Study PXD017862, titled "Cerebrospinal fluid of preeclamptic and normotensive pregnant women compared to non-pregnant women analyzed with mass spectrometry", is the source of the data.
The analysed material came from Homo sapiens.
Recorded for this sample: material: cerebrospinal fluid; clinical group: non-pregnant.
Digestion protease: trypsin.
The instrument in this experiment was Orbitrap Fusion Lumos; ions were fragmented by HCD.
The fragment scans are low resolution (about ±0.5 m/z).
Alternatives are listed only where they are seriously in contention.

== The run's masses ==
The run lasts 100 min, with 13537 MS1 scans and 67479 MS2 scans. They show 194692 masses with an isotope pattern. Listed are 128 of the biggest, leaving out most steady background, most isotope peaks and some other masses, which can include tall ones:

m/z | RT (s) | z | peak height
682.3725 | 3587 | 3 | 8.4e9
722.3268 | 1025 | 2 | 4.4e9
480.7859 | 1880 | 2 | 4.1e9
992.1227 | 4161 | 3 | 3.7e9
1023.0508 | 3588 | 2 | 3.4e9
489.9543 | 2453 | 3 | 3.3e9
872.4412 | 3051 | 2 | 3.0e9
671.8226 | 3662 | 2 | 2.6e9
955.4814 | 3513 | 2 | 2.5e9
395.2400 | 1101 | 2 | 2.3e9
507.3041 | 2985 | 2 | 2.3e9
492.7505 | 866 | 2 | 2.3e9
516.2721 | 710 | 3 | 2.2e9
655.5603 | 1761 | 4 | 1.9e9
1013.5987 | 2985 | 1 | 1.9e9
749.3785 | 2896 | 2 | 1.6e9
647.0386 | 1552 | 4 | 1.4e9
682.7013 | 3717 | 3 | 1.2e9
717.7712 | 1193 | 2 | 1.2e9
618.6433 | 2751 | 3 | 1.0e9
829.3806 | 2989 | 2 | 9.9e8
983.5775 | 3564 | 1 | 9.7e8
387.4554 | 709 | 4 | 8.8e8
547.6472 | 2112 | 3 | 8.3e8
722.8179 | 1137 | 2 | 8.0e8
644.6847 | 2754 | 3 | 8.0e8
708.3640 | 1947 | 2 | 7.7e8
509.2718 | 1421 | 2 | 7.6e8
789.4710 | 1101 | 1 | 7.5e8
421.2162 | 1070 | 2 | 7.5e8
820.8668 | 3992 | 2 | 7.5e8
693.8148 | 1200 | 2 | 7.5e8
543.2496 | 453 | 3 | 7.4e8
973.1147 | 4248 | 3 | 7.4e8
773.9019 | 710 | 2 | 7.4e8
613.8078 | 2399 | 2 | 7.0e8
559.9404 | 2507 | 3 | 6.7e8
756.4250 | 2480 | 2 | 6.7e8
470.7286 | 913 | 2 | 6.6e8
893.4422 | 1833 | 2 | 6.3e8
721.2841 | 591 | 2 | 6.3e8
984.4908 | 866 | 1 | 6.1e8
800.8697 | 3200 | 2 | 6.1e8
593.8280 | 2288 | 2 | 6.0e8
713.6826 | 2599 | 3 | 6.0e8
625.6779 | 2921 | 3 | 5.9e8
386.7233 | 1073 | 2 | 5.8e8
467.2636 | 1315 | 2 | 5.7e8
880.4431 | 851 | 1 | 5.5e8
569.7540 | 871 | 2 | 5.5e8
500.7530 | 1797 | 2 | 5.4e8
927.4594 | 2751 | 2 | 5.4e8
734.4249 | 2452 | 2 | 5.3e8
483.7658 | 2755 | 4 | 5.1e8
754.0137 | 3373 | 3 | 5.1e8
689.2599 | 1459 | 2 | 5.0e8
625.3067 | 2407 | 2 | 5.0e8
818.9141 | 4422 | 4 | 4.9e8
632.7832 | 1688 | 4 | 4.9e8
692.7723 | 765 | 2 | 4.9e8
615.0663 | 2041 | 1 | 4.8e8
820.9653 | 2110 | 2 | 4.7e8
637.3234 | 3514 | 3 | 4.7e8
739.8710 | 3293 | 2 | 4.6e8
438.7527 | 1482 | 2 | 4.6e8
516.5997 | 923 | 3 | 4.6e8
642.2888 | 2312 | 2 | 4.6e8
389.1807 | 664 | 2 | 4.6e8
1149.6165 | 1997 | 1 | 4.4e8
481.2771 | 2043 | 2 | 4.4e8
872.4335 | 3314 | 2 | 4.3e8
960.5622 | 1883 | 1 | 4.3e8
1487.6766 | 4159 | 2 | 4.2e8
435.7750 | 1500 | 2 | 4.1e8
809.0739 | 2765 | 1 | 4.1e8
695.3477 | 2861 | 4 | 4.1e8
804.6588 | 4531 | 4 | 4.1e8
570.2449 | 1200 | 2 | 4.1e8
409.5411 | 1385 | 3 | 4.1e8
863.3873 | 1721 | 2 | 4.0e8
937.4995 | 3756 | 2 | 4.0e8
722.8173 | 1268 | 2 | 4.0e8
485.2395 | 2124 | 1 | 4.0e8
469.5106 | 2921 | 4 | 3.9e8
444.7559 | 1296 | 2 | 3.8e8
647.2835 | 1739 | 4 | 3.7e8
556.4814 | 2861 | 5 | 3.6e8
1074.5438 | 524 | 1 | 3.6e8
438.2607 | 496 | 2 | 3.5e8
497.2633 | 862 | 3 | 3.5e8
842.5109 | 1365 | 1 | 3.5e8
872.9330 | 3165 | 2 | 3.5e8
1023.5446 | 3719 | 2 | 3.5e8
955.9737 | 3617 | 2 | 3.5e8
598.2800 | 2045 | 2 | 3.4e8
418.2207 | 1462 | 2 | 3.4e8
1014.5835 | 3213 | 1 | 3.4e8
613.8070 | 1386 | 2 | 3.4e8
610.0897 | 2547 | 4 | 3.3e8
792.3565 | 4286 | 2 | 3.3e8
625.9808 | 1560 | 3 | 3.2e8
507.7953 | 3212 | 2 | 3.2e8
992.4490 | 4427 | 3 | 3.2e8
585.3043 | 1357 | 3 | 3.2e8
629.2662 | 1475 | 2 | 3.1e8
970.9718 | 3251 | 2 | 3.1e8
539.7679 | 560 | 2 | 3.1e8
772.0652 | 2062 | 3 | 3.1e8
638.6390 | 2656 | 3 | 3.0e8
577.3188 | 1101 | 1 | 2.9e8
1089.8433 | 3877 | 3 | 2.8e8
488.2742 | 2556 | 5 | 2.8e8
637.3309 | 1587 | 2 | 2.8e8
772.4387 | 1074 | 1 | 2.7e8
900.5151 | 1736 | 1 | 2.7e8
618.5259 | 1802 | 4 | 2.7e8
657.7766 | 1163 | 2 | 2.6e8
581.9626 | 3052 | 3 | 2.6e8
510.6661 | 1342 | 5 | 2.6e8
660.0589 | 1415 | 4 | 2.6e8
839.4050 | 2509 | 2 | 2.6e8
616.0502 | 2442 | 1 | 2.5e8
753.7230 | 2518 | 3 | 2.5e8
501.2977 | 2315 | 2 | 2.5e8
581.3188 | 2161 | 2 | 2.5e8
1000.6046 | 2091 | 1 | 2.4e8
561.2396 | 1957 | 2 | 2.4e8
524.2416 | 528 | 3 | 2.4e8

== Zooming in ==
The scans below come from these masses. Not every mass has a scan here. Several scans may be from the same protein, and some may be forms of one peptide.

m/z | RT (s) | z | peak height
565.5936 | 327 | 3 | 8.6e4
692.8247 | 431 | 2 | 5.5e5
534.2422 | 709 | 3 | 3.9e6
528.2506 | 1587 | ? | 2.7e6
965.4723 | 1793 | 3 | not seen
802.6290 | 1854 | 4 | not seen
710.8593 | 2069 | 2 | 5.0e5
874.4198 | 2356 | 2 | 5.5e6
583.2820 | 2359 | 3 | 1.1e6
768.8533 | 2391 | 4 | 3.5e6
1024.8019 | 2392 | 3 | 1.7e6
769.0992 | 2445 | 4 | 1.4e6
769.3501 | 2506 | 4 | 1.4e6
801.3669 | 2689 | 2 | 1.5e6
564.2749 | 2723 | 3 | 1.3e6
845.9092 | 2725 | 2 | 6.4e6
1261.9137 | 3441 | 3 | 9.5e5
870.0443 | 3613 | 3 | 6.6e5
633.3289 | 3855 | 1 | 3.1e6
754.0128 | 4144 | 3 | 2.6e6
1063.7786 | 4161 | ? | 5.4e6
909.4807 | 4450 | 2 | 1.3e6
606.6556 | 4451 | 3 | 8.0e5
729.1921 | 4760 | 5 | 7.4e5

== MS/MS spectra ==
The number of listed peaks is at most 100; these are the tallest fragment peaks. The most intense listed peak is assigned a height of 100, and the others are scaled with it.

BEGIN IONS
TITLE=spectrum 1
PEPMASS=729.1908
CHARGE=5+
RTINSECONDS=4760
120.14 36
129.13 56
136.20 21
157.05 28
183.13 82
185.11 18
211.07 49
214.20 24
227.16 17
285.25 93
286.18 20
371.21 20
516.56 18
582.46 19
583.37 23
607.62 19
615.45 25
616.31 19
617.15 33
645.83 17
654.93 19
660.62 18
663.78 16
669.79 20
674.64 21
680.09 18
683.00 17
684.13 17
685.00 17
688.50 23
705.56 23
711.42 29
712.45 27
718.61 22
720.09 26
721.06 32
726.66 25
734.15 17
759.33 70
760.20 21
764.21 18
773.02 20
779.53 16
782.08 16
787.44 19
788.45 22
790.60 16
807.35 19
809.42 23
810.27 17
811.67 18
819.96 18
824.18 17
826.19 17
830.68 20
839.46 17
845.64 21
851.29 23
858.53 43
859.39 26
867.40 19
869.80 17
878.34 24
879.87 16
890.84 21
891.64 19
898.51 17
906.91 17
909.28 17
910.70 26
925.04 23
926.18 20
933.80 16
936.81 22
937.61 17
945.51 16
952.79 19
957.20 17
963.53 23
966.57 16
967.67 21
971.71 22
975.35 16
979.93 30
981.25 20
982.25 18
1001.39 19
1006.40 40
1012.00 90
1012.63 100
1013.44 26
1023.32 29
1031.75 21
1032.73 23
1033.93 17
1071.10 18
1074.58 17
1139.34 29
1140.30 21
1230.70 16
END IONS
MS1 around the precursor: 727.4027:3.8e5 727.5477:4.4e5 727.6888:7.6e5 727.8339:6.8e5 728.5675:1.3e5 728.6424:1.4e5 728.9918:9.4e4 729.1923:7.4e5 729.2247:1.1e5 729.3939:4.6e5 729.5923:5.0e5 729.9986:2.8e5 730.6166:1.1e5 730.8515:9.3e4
Matched peaks: 183.13 is y3^2 | 615.45 is y5 | 858.53 is y8 | 971.71 is y9 | 1006.40 is y19^2 | 1139.34 is y21^2 | 1012.00 is y28^3 | 157.05 is b2 | 285.25 is b3 | 705.56 is b7 | 688.50 is b7-NH3 | 129.13 is a2 or y1-H2O | 120.14 is imm F | 859.39 is y8 isotope
Possible peptides:
* GVQIPLPEGINFVHEVVTNHAGFLTIGADLHFAK via the M+1 peak: 55%
* GVQIPLPEGINFVHEVVTN[+0.9840]HAGFLTIGADLHFAK: 15%
* GVQIPLPEGIN[+0.9840]FVHEVVTNHAGFLTIGADLHFAK: 5%
* another sequence or form: 25%

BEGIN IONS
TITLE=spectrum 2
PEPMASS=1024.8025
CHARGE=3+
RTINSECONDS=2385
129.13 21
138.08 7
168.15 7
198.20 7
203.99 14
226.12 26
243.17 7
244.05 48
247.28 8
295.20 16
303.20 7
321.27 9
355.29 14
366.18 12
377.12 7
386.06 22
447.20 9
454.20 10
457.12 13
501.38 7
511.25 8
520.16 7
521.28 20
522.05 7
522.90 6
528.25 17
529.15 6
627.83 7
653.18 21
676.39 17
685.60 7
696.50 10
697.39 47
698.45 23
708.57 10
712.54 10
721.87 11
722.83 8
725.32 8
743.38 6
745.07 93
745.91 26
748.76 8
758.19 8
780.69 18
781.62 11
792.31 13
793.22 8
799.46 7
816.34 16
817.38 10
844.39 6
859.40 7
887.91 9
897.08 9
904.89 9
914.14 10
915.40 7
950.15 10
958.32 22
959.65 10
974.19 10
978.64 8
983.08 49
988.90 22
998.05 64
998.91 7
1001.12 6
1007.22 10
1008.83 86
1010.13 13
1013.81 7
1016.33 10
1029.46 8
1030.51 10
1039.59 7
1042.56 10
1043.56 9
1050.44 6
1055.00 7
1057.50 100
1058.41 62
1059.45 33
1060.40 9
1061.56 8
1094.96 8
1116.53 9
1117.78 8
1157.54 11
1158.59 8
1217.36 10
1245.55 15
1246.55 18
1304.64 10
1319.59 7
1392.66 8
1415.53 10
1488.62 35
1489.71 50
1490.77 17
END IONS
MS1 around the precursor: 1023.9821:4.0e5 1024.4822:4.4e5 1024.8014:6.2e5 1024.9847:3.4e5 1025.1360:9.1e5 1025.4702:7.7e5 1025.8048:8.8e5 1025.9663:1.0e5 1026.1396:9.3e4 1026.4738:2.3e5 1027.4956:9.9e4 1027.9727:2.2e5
Matched peaks: 244.05 is y2 | 697.39 is y6 | 1042.56 is y9 | 1157.54 is y10 | 1304.64 is y11 | 696.50 is y12^2 | 1488.62 is y13 | 745.07 is y13^2 | 780.69 is y14^2 | 816.34 is y15^2 | 1008.83 is y18^2 | 520.16 is b4 | 1057.50 is b8 | 721.87 is b11^2 | 1016.33 is b17^2 | 129.13 is y1-H2O | 226.12 is y2-H2O | 454.20 is y4-H2O | 377.12 is a3 | 958.32 is b7 or b16^2 | 698.45 is y6 isotope | 1058.41 is b8 isotope | 1158.59 is y10 isotope
Possible peptides:
* KLYDYC[+57.0215]DVPQC[+57.0215]AAPSFDC[+57.0215]GKPQVEPK: 99%

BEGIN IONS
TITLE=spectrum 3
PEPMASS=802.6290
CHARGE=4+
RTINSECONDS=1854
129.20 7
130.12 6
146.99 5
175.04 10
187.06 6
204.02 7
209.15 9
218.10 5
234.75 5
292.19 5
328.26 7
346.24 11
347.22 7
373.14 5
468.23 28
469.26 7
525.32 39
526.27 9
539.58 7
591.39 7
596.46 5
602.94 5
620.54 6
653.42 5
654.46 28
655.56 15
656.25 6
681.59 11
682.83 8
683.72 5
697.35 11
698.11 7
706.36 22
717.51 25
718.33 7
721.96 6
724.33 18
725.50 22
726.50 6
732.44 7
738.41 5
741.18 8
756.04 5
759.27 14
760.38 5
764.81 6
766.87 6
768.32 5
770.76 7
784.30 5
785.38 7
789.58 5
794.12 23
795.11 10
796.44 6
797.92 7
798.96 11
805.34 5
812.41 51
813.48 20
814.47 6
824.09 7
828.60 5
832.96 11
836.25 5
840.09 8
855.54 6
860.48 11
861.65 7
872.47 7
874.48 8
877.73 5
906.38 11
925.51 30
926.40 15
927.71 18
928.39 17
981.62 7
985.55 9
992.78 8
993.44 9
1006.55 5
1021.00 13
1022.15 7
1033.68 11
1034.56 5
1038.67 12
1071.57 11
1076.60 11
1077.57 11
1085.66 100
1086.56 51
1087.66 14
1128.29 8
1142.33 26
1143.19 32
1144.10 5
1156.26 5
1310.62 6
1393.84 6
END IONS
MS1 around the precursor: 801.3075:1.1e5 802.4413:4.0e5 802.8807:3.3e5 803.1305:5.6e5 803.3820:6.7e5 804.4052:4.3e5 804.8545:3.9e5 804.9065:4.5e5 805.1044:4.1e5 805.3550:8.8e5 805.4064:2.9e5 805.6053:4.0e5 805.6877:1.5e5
Matched peaks: 175.04 is y1 | 468.23 is y4 | 525.32 is y5 | 654.46 is y6 | 725.50 is y7 | 812.41 is y8 | 925.51 is y9 | 1038.67 is y10 | 1128.29 is y22^2 | 209.15 is b2 | 346.24 is b3 | 759.27 is b7 | 1310.62 is b12 | 706.36 is b13^2 | 927.71 is b18^2 | 1021.00 is b20^2 | 1085.66 is b21^2 | 724.33 is b21^3 | 1142.33 is b22^2 | 832.96 is b16-H2O^2 | 1076.60 is b21-H2O^2 | 469.26 is y4 isotope | 655.56 is y6 isotope | 726.50 is y7 isotope | 760.38 is b7 isotope | 813.48 is y8 isotope | 926.40 is y9 isotope
Possible peptides:
* AHHPTSQHGDLETPSSGDEGEILSAEGPPVR: 99%

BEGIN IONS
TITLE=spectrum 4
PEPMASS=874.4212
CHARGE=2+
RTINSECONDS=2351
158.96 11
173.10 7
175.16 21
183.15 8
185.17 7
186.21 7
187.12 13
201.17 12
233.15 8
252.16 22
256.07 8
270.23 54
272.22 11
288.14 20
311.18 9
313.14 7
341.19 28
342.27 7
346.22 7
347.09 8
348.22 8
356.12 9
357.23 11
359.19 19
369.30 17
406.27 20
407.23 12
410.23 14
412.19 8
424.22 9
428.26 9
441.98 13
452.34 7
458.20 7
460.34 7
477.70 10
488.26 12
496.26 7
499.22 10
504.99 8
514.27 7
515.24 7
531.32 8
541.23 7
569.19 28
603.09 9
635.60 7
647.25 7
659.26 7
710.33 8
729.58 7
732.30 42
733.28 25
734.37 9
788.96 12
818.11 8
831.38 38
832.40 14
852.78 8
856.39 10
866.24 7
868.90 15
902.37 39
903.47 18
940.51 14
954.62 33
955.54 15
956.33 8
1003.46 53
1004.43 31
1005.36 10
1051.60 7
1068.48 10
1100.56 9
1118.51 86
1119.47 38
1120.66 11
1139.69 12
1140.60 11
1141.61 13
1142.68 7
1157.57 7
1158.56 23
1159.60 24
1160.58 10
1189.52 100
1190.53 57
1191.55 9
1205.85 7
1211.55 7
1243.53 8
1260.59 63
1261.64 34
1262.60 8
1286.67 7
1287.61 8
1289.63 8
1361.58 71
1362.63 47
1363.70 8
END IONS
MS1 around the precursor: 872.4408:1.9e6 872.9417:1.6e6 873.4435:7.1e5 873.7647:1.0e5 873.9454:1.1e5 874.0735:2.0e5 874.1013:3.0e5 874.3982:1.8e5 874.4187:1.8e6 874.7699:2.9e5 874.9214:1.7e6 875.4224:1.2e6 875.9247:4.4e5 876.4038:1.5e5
Matched peaks: 175.16 is y1 | 406.27 is y3 | 569.19 is y4 | 732.30 is y5 | 831.38 is y6 | 902.37 is y7 | 1003.46 is y8 | 1118.51 is y9 | 1189.52 is y10 | 1260.59 is y11 | 1361.58 is y12 | 818.11 is y15^2 | 201.17 is b2 | 288.14 is b3 | 488.26 is b5 | 1243.53 is y11-NH3 | 183.15 is b2-H2O | 270.23 is b3-H2O | 369.30 is b4-H2O | 541.23 is b6-H2O | 173.10 is a2 | 359.19 is a4 | 460.34 is a5 | 531.32 is a6 | 733.28 is y5 isotope | 832.40 is y6 isotope | 903.47 is y7 isotope | 1004.43 is y8 isotope | 1119.47 is y9 isotope | 1190.53 is y10 isotope | 1261.64 is y11 isotope | 1362.63 is y12 isotope
Possible peptides:
* LSSVTAADTAVYYC[+57.0215]AR: 99%

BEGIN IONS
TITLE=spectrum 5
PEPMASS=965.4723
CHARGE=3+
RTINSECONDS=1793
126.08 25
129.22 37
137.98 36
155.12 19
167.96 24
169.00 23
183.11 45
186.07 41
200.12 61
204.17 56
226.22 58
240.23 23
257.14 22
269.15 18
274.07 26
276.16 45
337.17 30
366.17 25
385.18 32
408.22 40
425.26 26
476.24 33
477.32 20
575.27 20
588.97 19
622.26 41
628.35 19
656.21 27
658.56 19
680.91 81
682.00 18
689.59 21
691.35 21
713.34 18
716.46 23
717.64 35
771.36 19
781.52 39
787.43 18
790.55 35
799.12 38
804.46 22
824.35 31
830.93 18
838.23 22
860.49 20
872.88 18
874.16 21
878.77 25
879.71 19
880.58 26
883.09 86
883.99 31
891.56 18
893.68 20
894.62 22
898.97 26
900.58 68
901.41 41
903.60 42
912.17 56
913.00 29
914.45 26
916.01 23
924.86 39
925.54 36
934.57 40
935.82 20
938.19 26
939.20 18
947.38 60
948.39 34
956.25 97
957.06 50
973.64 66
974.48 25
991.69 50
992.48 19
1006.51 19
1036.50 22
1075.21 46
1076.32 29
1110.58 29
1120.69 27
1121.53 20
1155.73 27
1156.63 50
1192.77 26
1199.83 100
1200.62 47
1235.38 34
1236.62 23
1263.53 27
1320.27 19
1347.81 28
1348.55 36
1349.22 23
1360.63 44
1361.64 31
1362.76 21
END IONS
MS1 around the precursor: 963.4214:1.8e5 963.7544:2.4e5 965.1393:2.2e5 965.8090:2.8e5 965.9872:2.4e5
Matched peaks: 276.16 is y2 | 476.24 is y4 | 575.27 is y5 | 804.46 is y7 | 1006.51 is y9 | 1192.77 is y11 | 1263.53 is y12 | 1360.63 is y13 | 680.91 is y13^2 | 716.46 is y14^2 | 991.69 is y19^2 | 1120.69 is y21^2 | 771.36 is y22^3 | 1199.83 is y23^2 | 1235.38 is y24^2 | 1347.81 is y27^2 | 898.97 is y27^3 | 200.12 is b2 | 257.14 is b3 | 425.26 is b5 | 787.43 is y7-NH3 | 337.17 is b4-NH3 | 1036.50 is b22-H2O^2 | 1361.64 is y13 isotope
Possible peptides:
* AQGPAASAEEPKPVEAPAAN[+0.9840]SDQTVTVKE via the M+1 peak: 90%

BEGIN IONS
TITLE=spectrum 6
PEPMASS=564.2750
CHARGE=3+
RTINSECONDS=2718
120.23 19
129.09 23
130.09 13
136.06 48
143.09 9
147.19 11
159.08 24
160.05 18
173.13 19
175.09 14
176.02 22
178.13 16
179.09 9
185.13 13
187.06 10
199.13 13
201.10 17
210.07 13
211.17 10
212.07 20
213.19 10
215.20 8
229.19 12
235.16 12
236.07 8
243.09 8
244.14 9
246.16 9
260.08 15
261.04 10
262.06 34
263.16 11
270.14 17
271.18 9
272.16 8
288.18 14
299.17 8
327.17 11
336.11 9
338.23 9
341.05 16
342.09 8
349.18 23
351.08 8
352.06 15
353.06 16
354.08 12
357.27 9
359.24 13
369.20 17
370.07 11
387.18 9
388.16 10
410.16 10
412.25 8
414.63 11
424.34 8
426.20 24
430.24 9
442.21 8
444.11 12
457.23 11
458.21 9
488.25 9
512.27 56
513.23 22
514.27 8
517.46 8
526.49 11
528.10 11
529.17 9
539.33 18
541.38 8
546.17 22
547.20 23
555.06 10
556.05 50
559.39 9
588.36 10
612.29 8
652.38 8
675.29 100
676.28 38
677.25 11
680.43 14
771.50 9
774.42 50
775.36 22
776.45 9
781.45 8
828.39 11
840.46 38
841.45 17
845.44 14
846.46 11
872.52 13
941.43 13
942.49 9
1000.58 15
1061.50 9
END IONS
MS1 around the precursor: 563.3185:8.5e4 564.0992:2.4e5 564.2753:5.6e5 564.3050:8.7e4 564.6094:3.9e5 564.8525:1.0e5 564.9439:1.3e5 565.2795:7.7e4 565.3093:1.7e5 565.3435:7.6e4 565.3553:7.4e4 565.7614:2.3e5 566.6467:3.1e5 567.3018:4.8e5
Against scan 4, this peptide measures about 57.02 Da lighter. Recurring here: that scan's b2, b3, b5 and y1. Shifted by that mass: scan 4's y3 to 349.18, y4 to 512.27, y5 to 675.29, y6 to 774.42, y7 to 845.44.
Matched peaks: 175.09 is y1 | 246.16 is y2 | 349.18 is y3 | 512.27 is y4 | 675.29 is y5 | 774.42 is y6 | 845.44 is y7 | 1061.50 is y9 | 201.10 is b2 | 288.18 is b3 | 387.18 is b4 | 488.25 is b5 | 559.39 is b6 | 270.14 is b3-H2O | 369.20 is b4-H2O | 541.38 is b6-H2O | 173.13 is a2 | 260.08 is a3 | 136.06 is imm Y | 513.23 is y4 isotope | 676.28 is y5 isotope | 775.36 is y6 isotope
Possible peptides:
* LSSVTAADTAVYYCAR: 99%

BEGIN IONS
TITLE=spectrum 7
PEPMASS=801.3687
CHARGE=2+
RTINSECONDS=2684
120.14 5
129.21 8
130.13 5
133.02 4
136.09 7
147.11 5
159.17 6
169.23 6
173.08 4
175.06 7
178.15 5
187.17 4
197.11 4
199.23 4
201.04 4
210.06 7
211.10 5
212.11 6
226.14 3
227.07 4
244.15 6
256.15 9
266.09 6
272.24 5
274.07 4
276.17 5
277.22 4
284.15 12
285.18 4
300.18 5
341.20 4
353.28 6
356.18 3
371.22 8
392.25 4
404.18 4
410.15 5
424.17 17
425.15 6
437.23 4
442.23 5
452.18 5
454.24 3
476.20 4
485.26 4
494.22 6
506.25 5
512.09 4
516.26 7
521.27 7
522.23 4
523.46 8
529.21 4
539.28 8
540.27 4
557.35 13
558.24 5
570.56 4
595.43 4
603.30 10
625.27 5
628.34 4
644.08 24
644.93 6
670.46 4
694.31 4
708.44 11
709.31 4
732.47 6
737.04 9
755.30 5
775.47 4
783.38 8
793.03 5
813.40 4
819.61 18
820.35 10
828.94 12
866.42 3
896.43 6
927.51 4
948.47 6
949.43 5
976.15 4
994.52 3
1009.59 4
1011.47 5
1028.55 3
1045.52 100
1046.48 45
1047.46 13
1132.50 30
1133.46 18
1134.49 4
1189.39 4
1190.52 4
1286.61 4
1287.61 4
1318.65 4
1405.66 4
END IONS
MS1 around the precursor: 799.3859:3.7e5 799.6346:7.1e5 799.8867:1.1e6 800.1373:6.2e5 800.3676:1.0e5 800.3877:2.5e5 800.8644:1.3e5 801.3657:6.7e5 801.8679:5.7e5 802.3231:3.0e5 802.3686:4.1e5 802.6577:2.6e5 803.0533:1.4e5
Matched peaks: 175.06 is y1 | 516.26 is y4 | 603.30 is y5 | 732.47 is y6 | 819.61 is y7 | 948.47 is y8 | 1045.52 is y9 | 1132.50 is y10 | 1318.65 is y11 | 708.44 is y12^2 | 737.04 is y13^2 | 187.17 is b2 | 284.15 is b3 | 557.35 is b5 | 783.38 is b7 | 1028.55 is y9-NH3 | 169.23 is b2-H2O | 266.09 is b3-H2O | 452.18 is b4-H2O | 539.28 is b5-H2O | 256.15 is a3 | 442.23 is a4 | 529.21 is a5 | 540.27 is b5-H2O isotope | 558.24 is b5 isotope | 1046.48 is y9 isotope | 1133.46 is y10 isotope
Possible peptides:
* EGPWSPESESPMLR: 99%

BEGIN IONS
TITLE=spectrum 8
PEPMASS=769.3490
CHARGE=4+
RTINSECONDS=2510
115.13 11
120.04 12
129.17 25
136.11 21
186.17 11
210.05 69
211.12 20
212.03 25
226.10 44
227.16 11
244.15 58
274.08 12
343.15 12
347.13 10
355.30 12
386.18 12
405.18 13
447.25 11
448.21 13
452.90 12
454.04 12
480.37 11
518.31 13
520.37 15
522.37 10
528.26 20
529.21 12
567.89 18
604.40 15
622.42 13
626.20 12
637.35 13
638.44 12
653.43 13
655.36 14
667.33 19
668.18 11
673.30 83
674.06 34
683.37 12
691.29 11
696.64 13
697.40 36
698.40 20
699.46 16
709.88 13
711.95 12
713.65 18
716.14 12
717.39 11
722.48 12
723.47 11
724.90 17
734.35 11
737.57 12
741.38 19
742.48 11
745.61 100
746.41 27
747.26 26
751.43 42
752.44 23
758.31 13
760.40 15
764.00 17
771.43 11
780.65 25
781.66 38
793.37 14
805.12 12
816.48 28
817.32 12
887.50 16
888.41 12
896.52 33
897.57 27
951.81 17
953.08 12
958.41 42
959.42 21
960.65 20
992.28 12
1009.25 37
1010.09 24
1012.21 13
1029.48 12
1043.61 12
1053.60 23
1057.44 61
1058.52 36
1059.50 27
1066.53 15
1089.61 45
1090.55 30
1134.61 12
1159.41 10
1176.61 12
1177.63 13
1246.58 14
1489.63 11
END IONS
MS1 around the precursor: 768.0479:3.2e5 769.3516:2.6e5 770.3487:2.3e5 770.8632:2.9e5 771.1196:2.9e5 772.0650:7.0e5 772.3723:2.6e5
Matched peaks: 244.15 is y2 | 1043.61 is y9 | 522.37 is y9^2 | 653.43 is y11^2 | 1489.63 is y13 | 745.61 is y13^2 | 816.48 is y15^2 | 896.52 is y16^2 | 1009.25 is y18^2 | 673.30 is y18^3 | 405.18 is b3 | 520.37 is b4 | 683.37 is b5 | 1057.44 is b8 | 129.17 is y1-H2O | 226.10 is y2-H2O | 958.41 is b7 or b16^2 | 120.04 is imm F | 136.11 is imm Y
Possible peptides:
* KLYDYC[+57.0215]DVPQC[+57.0215]AAPSFDC[+57.0215]GKPQ[+0.9840]VEPK via the M+1 peak: 90%

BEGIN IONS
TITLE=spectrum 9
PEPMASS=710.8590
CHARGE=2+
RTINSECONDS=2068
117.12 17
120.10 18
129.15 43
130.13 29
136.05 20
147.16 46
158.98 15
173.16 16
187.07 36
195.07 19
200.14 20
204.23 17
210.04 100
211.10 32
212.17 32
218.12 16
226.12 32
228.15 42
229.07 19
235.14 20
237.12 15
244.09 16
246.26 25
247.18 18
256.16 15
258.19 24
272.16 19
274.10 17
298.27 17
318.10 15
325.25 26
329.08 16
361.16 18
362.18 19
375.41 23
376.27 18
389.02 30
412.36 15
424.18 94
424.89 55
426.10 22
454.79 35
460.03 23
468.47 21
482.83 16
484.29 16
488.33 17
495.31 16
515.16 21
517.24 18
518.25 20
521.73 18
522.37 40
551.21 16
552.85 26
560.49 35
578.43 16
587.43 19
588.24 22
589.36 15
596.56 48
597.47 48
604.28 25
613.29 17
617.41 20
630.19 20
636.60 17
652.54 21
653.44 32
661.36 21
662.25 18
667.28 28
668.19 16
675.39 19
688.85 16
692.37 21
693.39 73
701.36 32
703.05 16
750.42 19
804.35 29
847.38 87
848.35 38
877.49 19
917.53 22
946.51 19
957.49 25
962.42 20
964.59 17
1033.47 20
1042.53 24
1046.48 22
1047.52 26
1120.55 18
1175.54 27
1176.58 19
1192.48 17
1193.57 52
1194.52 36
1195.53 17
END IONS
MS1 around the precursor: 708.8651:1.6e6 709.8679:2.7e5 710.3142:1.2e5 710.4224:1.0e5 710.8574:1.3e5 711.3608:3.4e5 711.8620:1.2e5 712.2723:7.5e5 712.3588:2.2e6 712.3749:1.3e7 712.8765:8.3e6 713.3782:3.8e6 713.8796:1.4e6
Matched peaks: 147.16 is y1 | 246.26 is y2 | 667.28 is y5 | 804.35 is y6 | 1193.57 is y9 | 661.36 is y10^2 | 228.15 is b2 | 617.41 is b5 | 1175.54 is b9 | 129.15 is y1-H2O | 210.04 is b2-H2O | 200.14 is a2 | 375.41 is y3 or b3 | 917.53 is y7 or b7 | 1046.48 is y8 or b8 | 120.10 is imm F | 136.05 is imm Y | 668.19 is y5 isotope | 1176.58 is b9 isotope | 1194.52 is y9 isotope
Possible peptides:
* VQFELHYQ[+0.9840]EVK: 85%
* another sequence or form: 15%

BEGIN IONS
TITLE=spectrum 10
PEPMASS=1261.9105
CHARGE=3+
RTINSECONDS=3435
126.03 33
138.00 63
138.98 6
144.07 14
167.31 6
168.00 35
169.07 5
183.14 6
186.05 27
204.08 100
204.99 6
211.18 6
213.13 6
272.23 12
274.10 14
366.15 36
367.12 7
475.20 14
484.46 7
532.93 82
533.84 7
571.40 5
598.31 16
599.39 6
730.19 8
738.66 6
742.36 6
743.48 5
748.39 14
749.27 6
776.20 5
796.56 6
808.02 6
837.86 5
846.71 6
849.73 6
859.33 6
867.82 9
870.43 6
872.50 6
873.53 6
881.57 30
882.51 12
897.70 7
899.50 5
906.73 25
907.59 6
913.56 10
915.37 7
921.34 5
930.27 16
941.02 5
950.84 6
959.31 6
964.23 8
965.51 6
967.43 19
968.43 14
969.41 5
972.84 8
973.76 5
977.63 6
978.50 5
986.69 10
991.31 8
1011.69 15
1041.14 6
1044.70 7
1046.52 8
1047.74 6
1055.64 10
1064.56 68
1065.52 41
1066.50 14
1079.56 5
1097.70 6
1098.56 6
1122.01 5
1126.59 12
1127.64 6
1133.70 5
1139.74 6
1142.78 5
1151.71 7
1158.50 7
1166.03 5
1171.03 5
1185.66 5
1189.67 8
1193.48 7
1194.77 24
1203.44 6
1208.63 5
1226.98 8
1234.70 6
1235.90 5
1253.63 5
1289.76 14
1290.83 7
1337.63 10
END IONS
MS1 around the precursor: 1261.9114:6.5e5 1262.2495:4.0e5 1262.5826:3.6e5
Matched peaks: 272.23 is y2 | 598.31 is y6 | 742.36 is y8 | 870.43 is y10 | 967.43 is y11 | 1064.56 is y12 | 532.93 is y12^2 | 1337.63 is y15 | 906.73 is y19^2 | 1011.69 is y21^2 | 571.40 is b5 | 1055.64 is b9 | 1126.59 is b10 | 1289.76 is b11 | 881.57 is b16^2 | 930.27 is b17^2 | 986.69 is b18^2 | 1166.03 is b21^2 | 1046.52 is y12-H2O | 274.10 is a3 | 599.39 is y6 isotope | 968.43 is y11 isotope | 1065.52 is y12 isotope | 1127.64 is b10 isotope | 1290.83 is b11 isotope
Possible peptides:
* FPGIRPEEEAYGEDGNPLPDFDGSEPPGAGSPASAPR via the M+1 peak: 75%
* FPGIRPEEEAYGEDGN[+0.9840]PLPDFDGSEPPGAGSPASAPR: 10%
* another sequence or form: 15%

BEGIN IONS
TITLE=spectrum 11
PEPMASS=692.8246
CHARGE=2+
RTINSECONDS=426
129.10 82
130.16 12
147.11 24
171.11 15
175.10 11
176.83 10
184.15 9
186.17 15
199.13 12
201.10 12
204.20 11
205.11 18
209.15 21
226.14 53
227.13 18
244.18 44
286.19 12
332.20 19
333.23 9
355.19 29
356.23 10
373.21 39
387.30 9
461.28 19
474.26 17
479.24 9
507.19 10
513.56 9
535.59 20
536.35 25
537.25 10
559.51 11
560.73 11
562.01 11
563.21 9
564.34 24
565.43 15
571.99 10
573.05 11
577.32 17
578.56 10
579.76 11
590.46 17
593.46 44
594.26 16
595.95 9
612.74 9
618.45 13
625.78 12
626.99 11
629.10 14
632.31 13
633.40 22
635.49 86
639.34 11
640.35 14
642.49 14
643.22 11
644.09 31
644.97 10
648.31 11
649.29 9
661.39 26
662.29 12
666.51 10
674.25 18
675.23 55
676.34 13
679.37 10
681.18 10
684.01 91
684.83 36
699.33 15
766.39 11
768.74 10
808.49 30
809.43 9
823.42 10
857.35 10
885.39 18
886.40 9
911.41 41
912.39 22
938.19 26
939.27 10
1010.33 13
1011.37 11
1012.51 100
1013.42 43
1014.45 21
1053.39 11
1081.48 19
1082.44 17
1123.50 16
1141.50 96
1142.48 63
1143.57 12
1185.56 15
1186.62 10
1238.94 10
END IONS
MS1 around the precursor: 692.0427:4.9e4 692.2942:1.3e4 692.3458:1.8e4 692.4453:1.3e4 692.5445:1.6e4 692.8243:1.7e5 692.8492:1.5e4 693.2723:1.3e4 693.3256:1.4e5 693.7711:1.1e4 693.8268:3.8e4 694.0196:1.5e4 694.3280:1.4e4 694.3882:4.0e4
Matched peaks: 147.11 is y1 | 474.26 is y4 | 577.32 is y5 | 674.25 is y6 | 1141.50 is y10 | 244.18 is b2 | 461.28 is b4 | 808.49 is b7 | 911.41 is b8 | 1123.50 is y10-H2O | 226.14 is b2-H2O | 129.10 is a1 | 684.01 is precursor-H2O^2 | 809.43 is b7 isotope | 912.39 is b8 isotope | 1142.48 is y10 isotope
Possible peptides:
* RSCNLHPCPETK: 55%
* KPFEC[+57.0215]GSEM[+15.9949]RK: 5%
* another sequence or form: 40%

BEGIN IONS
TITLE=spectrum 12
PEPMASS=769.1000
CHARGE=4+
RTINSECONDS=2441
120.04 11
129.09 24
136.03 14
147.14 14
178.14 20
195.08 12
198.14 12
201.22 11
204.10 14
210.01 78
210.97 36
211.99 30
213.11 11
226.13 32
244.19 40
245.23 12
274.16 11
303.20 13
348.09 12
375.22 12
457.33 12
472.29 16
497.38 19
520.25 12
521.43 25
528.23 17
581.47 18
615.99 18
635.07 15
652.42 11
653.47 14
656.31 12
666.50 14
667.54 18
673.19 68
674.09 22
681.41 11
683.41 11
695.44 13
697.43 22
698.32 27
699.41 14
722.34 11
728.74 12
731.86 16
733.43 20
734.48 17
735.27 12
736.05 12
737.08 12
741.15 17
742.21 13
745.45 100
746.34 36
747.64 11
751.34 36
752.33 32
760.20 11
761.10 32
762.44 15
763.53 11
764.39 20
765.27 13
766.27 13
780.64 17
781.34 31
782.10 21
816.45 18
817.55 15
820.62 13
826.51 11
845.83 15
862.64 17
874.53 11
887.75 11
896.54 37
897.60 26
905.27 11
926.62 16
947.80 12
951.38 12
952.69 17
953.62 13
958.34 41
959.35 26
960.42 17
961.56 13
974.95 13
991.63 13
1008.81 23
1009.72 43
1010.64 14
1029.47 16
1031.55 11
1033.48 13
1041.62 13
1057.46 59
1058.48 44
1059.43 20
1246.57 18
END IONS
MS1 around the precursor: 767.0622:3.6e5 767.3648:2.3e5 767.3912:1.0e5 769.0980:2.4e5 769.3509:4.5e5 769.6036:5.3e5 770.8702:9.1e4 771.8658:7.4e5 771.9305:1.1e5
Against scan 2, this peptide measures about 0.99 Da heavier. Recurring here: that scan's b4, b8, y2, y13^2 and y15^2.
Matched peaks: 147.14 is y1 | 244.19 is y2 | 472.29 is y4 | 698.32 is y6 | 826.51 is y7 | 653.47 is y11^2 | 745.45 is y13^2 | 781.34 is y14^2 | 816.45 is y15^2 | 896.54 is y16^2 | 673.19 is y18^3 | 520.25 is b4 | 683.41 is b5 | 1057.46 is b8 | 129.09 is y1-H2O | 226.13 is y2-H2O | 958.34 is b7 or b16^2 | 120.04 is imm F | 136.03 is imm Y | 699.41 is y6 isotope
Possible peptides:
* KLYDYC[+57.0215]DVPQC[+57.0215]AAPSFDC[+57.0215]GKPQ[+0.9840]VEPK: 95%

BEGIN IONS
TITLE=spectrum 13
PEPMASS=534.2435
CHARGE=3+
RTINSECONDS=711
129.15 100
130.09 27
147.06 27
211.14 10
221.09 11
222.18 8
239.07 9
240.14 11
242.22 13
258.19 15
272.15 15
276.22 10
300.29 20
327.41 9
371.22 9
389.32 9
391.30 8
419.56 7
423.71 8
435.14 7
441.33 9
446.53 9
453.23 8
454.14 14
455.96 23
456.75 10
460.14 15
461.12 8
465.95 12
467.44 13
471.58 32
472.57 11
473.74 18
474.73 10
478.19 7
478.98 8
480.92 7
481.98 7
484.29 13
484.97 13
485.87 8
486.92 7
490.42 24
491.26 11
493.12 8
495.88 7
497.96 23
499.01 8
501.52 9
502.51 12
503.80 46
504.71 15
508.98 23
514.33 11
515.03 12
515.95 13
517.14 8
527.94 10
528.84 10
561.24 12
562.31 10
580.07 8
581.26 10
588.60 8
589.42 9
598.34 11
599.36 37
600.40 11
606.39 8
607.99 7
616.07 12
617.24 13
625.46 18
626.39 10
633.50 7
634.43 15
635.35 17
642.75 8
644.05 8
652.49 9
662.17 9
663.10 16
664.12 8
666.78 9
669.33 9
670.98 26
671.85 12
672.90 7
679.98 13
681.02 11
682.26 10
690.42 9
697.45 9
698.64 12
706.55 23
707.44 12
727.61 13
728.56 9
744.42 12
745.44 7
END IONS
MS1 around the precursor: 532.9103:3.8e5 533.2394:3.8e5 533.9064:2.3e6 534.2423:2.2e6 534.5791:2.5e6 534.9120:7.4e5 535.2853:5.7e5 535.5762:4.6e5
Matched peaks: 147.06 is y1 | 276.22 is y2 | 744.42 is y6 | 501.52 is y8^2 | 599.36 is b10^2 | 129.15 is y1-H2O
Possible peptides:
* EQ[+0.9840]PEDQESPRQEK: 35%
* EQPEDQESPRQEK via the M+1 peak: 25%
* EQPEDQESPRQ[+0.9840]EK: 20%
* EQPEDQ[+0.9840]ESPRQEK: 5%
* another sequence or form: 15%

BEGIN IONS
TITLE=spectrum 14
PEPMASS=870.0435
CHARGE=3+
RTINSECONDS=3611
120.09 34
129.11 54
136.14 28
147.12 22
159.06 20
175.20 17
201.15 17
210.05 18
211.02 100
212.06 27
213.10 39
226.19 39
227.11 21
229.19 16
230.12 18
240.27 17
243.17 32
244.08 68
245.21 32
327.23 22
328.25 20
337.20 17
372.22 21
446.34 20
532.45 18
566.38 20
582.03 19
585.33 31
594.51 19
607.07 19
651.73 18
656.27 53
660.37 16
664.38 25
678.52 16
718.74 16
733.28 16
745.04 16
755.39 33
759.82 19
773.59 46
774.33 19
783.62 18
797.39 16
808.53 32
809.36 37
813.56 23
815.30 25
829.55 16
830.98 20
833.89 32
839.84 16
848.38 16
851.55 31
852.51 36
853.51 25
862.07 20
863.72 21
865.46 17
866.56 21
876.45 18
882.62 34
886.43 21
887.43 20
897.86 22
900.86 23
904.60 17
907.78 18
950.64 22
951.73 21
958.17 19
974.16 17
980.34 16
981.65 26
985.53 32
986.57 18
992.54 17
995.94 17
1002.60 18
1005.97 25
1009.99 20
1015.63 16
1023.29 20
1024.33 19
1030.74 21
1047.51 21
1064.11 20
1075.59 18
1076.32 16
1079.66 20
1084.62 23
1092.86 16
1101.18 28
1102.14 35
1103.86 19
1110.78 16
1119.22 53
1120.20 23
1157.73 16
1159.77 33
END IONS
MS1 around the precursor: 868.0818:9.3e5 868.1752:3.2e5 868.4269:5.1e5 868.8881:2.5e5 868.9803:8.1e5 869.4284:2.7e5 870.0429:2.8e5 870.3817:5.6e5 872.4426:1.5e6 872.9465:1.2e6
Matched peaks: 175.20 is y1 | 585.33 is y5 | 656.27 is y6 | 755.39 is y7 | 886.43 is y8 | 985.53 is y9 | 1084.62 is y10 | 651.73 is y12^2 | 745.04 is y14^2 | 773.59 is y15^2 | 809.36 is y16^2 | 882.62 is y17^2 | 1119.22 is y21^2 | 244.08 is b2 | 372.22 is b3 | 862.07 is b16^2 | 120.09 is imm F | 986.57 is y9 isotope
Possible peptides:
* ENQPDNFFAGGEDCVVMVAHESGR: 99%

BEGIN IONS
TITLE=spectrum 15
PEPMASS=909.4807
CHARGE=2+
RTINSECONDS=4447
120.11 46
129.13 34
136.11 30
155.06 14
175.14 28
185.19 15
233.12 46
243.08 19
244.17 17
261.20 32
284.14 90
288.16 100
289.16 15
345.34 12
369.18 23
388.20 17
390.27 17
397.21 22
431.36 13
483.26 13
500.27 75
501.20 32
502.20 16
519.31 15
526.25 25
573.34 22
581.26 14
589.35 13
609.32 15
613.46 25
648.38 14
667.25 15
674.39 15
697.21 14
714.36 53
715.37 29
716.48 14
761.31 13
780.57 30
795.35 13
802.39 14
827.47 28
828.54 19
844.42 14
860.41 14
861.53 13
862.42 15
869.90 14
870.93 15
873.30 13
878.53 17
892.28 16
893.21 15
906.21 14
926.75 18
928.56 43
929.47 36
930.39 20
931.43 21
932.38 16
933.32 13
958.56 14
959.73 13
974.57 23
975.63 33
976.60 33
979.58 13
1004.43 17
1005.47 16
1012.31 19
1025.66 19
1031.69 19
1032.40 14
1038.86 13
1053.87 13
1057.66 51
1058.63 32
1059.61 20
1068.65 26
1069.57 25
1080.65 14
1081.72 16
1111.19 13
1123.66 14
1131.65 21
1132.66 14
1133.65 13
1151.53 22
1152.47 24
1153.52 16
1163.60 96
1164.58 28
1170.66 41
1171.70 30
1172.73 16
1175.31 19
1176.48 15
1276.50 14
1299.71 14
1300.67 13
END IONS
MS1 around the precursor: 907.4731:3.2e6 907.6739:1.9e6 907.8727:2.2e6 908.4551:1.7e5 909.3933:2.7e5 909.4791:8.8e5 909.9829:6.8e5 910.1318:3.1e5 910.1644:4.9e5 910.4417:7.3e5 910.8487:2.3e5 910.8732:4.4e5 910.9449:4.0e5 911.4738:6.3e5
Matched peaks: 175.14 is y1 | 288.16 is y2 | 500.27 is y4 | 613.46 is y5 | 714.36 is y6 | 827.47 is y7 | 928.56 is y8 | 1057.66 is y9 | 1170.66 is y10 | 1299.71 is y11 | 261.20 is b2 | 390.27 is b3 | 519.31 is b4 | 648.38 is b5 | 761.31 is b6 | 483.26 is y4-NH3 | 243.08 is b2-H2O | 233.12 is a2 | 501.20 is y4 isotope | 715.37 is y6 isotope | 1058.63 is y9 isotope | 1171.70 is y10 isotope
Possible peptides:
* FLEQ[+0.9840]ELETITIPDLR: 99%

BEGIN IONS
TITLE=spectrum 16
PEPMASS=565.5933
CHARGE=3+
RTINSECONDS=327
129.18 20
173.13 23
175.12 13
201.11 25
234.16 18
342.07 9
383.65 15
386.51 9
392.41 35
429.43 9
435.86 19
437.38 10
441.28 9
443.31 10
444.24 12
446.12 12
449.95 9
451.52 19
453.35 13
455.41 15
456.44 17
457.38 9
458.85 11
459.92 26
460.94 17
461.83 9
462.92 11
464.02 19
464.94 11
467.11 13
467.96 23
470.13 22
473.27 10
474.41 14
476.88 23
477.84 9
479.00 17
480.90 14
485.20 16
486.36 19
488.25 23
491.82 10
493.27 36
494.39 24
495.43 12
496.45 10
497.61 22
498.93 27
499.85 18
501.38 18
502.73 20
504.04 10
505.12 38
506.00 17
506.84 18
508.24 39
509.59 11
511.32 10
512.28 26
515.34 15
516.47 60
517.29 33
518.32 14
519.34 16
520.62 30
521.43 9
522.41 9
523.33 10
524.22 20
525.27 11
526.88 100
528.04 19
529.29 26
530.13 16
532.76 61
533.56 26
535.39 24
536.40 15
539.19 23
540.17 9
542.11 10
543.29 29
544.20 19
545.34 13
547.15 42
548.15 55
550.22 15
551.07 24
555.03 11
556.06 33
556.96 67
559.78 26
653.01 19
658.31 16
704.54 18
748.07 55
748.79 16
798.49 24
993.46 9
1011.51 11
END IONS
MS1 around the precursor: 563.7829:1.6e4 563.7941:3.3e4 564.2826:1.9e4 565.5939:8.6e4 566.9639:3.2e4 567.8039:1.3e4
Matched peaks: 175.12 is y1 | 392.41 is y6^2 | 449.95 is y7^2 | 526.88 is y9^2 | 653.01 is y11^2 | 704.54 is y12^2 | 748.07 is y13^2 | 798.49 is y14^2 | 532.76 is y14^3 | 201.11 is b2 | 1011.51 is b10 | 173.13 is a2 | 559.78 is precursor-H2O^3
Possible peptides:
* VTSCHDPGDVEHSRR: 99%

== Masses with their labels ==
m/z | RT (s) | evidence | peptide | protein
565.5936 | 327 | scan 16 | VTSCHDPGDVEHSRR | SEZ6
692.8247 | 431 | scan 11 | RSCNLHPCPETK (uncertain) | PAPLN, if the peptide is right
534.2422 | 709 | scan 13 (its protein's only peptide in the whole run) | EQ[+0.9840]PEDQESPRQEK (modification uncertain) | CCDC185 (rests on one peptide)
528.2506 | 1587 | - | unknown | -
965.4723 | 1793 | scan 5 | AQGPAASAEEPKPVEAPAAN[+0.9840]SDQTVTVKE via the M+1 peak | BASP1
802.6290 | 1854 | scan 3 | AHHPTSQHGDLETPSSGDEGEILSAEGPPVR | NCAN
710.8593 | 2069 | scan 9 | VQFELHYQ[+0.9840]EVK | ITIH2
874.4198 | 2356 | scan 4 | LSSVTAADTAVYYC[+57.0215]AR | IGHV4-34 (or a close relative)
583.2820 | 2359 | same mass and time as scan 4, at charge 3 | LSSVTAADTAVYYC[+57.0215]AR | IGHV4-34 (or a close relative)
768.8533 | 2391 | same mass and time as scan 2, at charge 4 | KLYDYC[+57.0215]DVPQC[+57.0215]AAPSFDC[+57.0215]GKPQVEPK | PLG
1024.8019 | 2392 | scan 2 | KLYDYC[+57.0215]DVPQC[+57.0215]AAPSFDC[+57.0215]GKPQVEPK | PLG
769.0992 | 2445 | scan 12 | KLYDYC[+57.0215]DVPQC[+57.0215]AAPSFDC[+57.0215]GKPQ[+0.9840]VEPK | PLG
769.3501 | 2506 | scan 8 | KLYDYC[+57.0215]DVPQC[+57.0215]AAPSFDC[+57.0215]GKPQ[+0.9840]VEPK via the M+1 peak | PLG
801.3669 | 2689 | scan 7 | EGPWSPESESPMLR | SEZ6
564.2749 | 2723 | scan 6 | LSSVTAADTAVYYCAR | IGHV4-34 (or a close relative)
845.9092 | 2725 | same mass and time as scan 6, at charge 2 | LSSVTAADTAVYYCAR | IGHV4-34 (or a close relative)
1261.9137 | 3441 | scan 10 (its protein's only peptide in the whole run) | FPGIRPEEEAYGEDGNPLPDFDGSEPPGAGSPASAPR via the M+1 peak (uncertain) | ADCYAP1 (rests on one peptide)
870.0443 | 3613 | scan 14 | ENQPDNFFAGGEDCVVMVAHESGR | NCAN
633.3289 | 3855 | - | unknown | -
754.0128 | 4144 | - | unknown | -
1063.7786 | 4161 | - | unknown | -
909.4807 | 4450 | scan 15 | FLEQ[+0.9840]ELETITIPDLR | PLTP
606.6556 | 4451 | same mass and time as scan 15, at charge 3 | FLEQ[+0.9840]ELETITIPDLR | PLTP
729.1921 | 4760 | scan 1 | GVQIPLPEGINFVHEVVTNHAGFLTIGADLHFAK via the M+1 peak (uncertain) | PLTP, if the peptide is right

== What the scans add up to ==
- Scans 3 and 14: 2 peptides of Neurocan core protein (NCAN, O14594). These scans cover residues 358-388 and 1171-1194 of its 1321 residues.
- Scans 7 and 16: 2 peptides of Seizure protein 6 homolog (SEZ6, Q53EL9). These scans cover residues 137-150 and 768-782 of its 994 residues.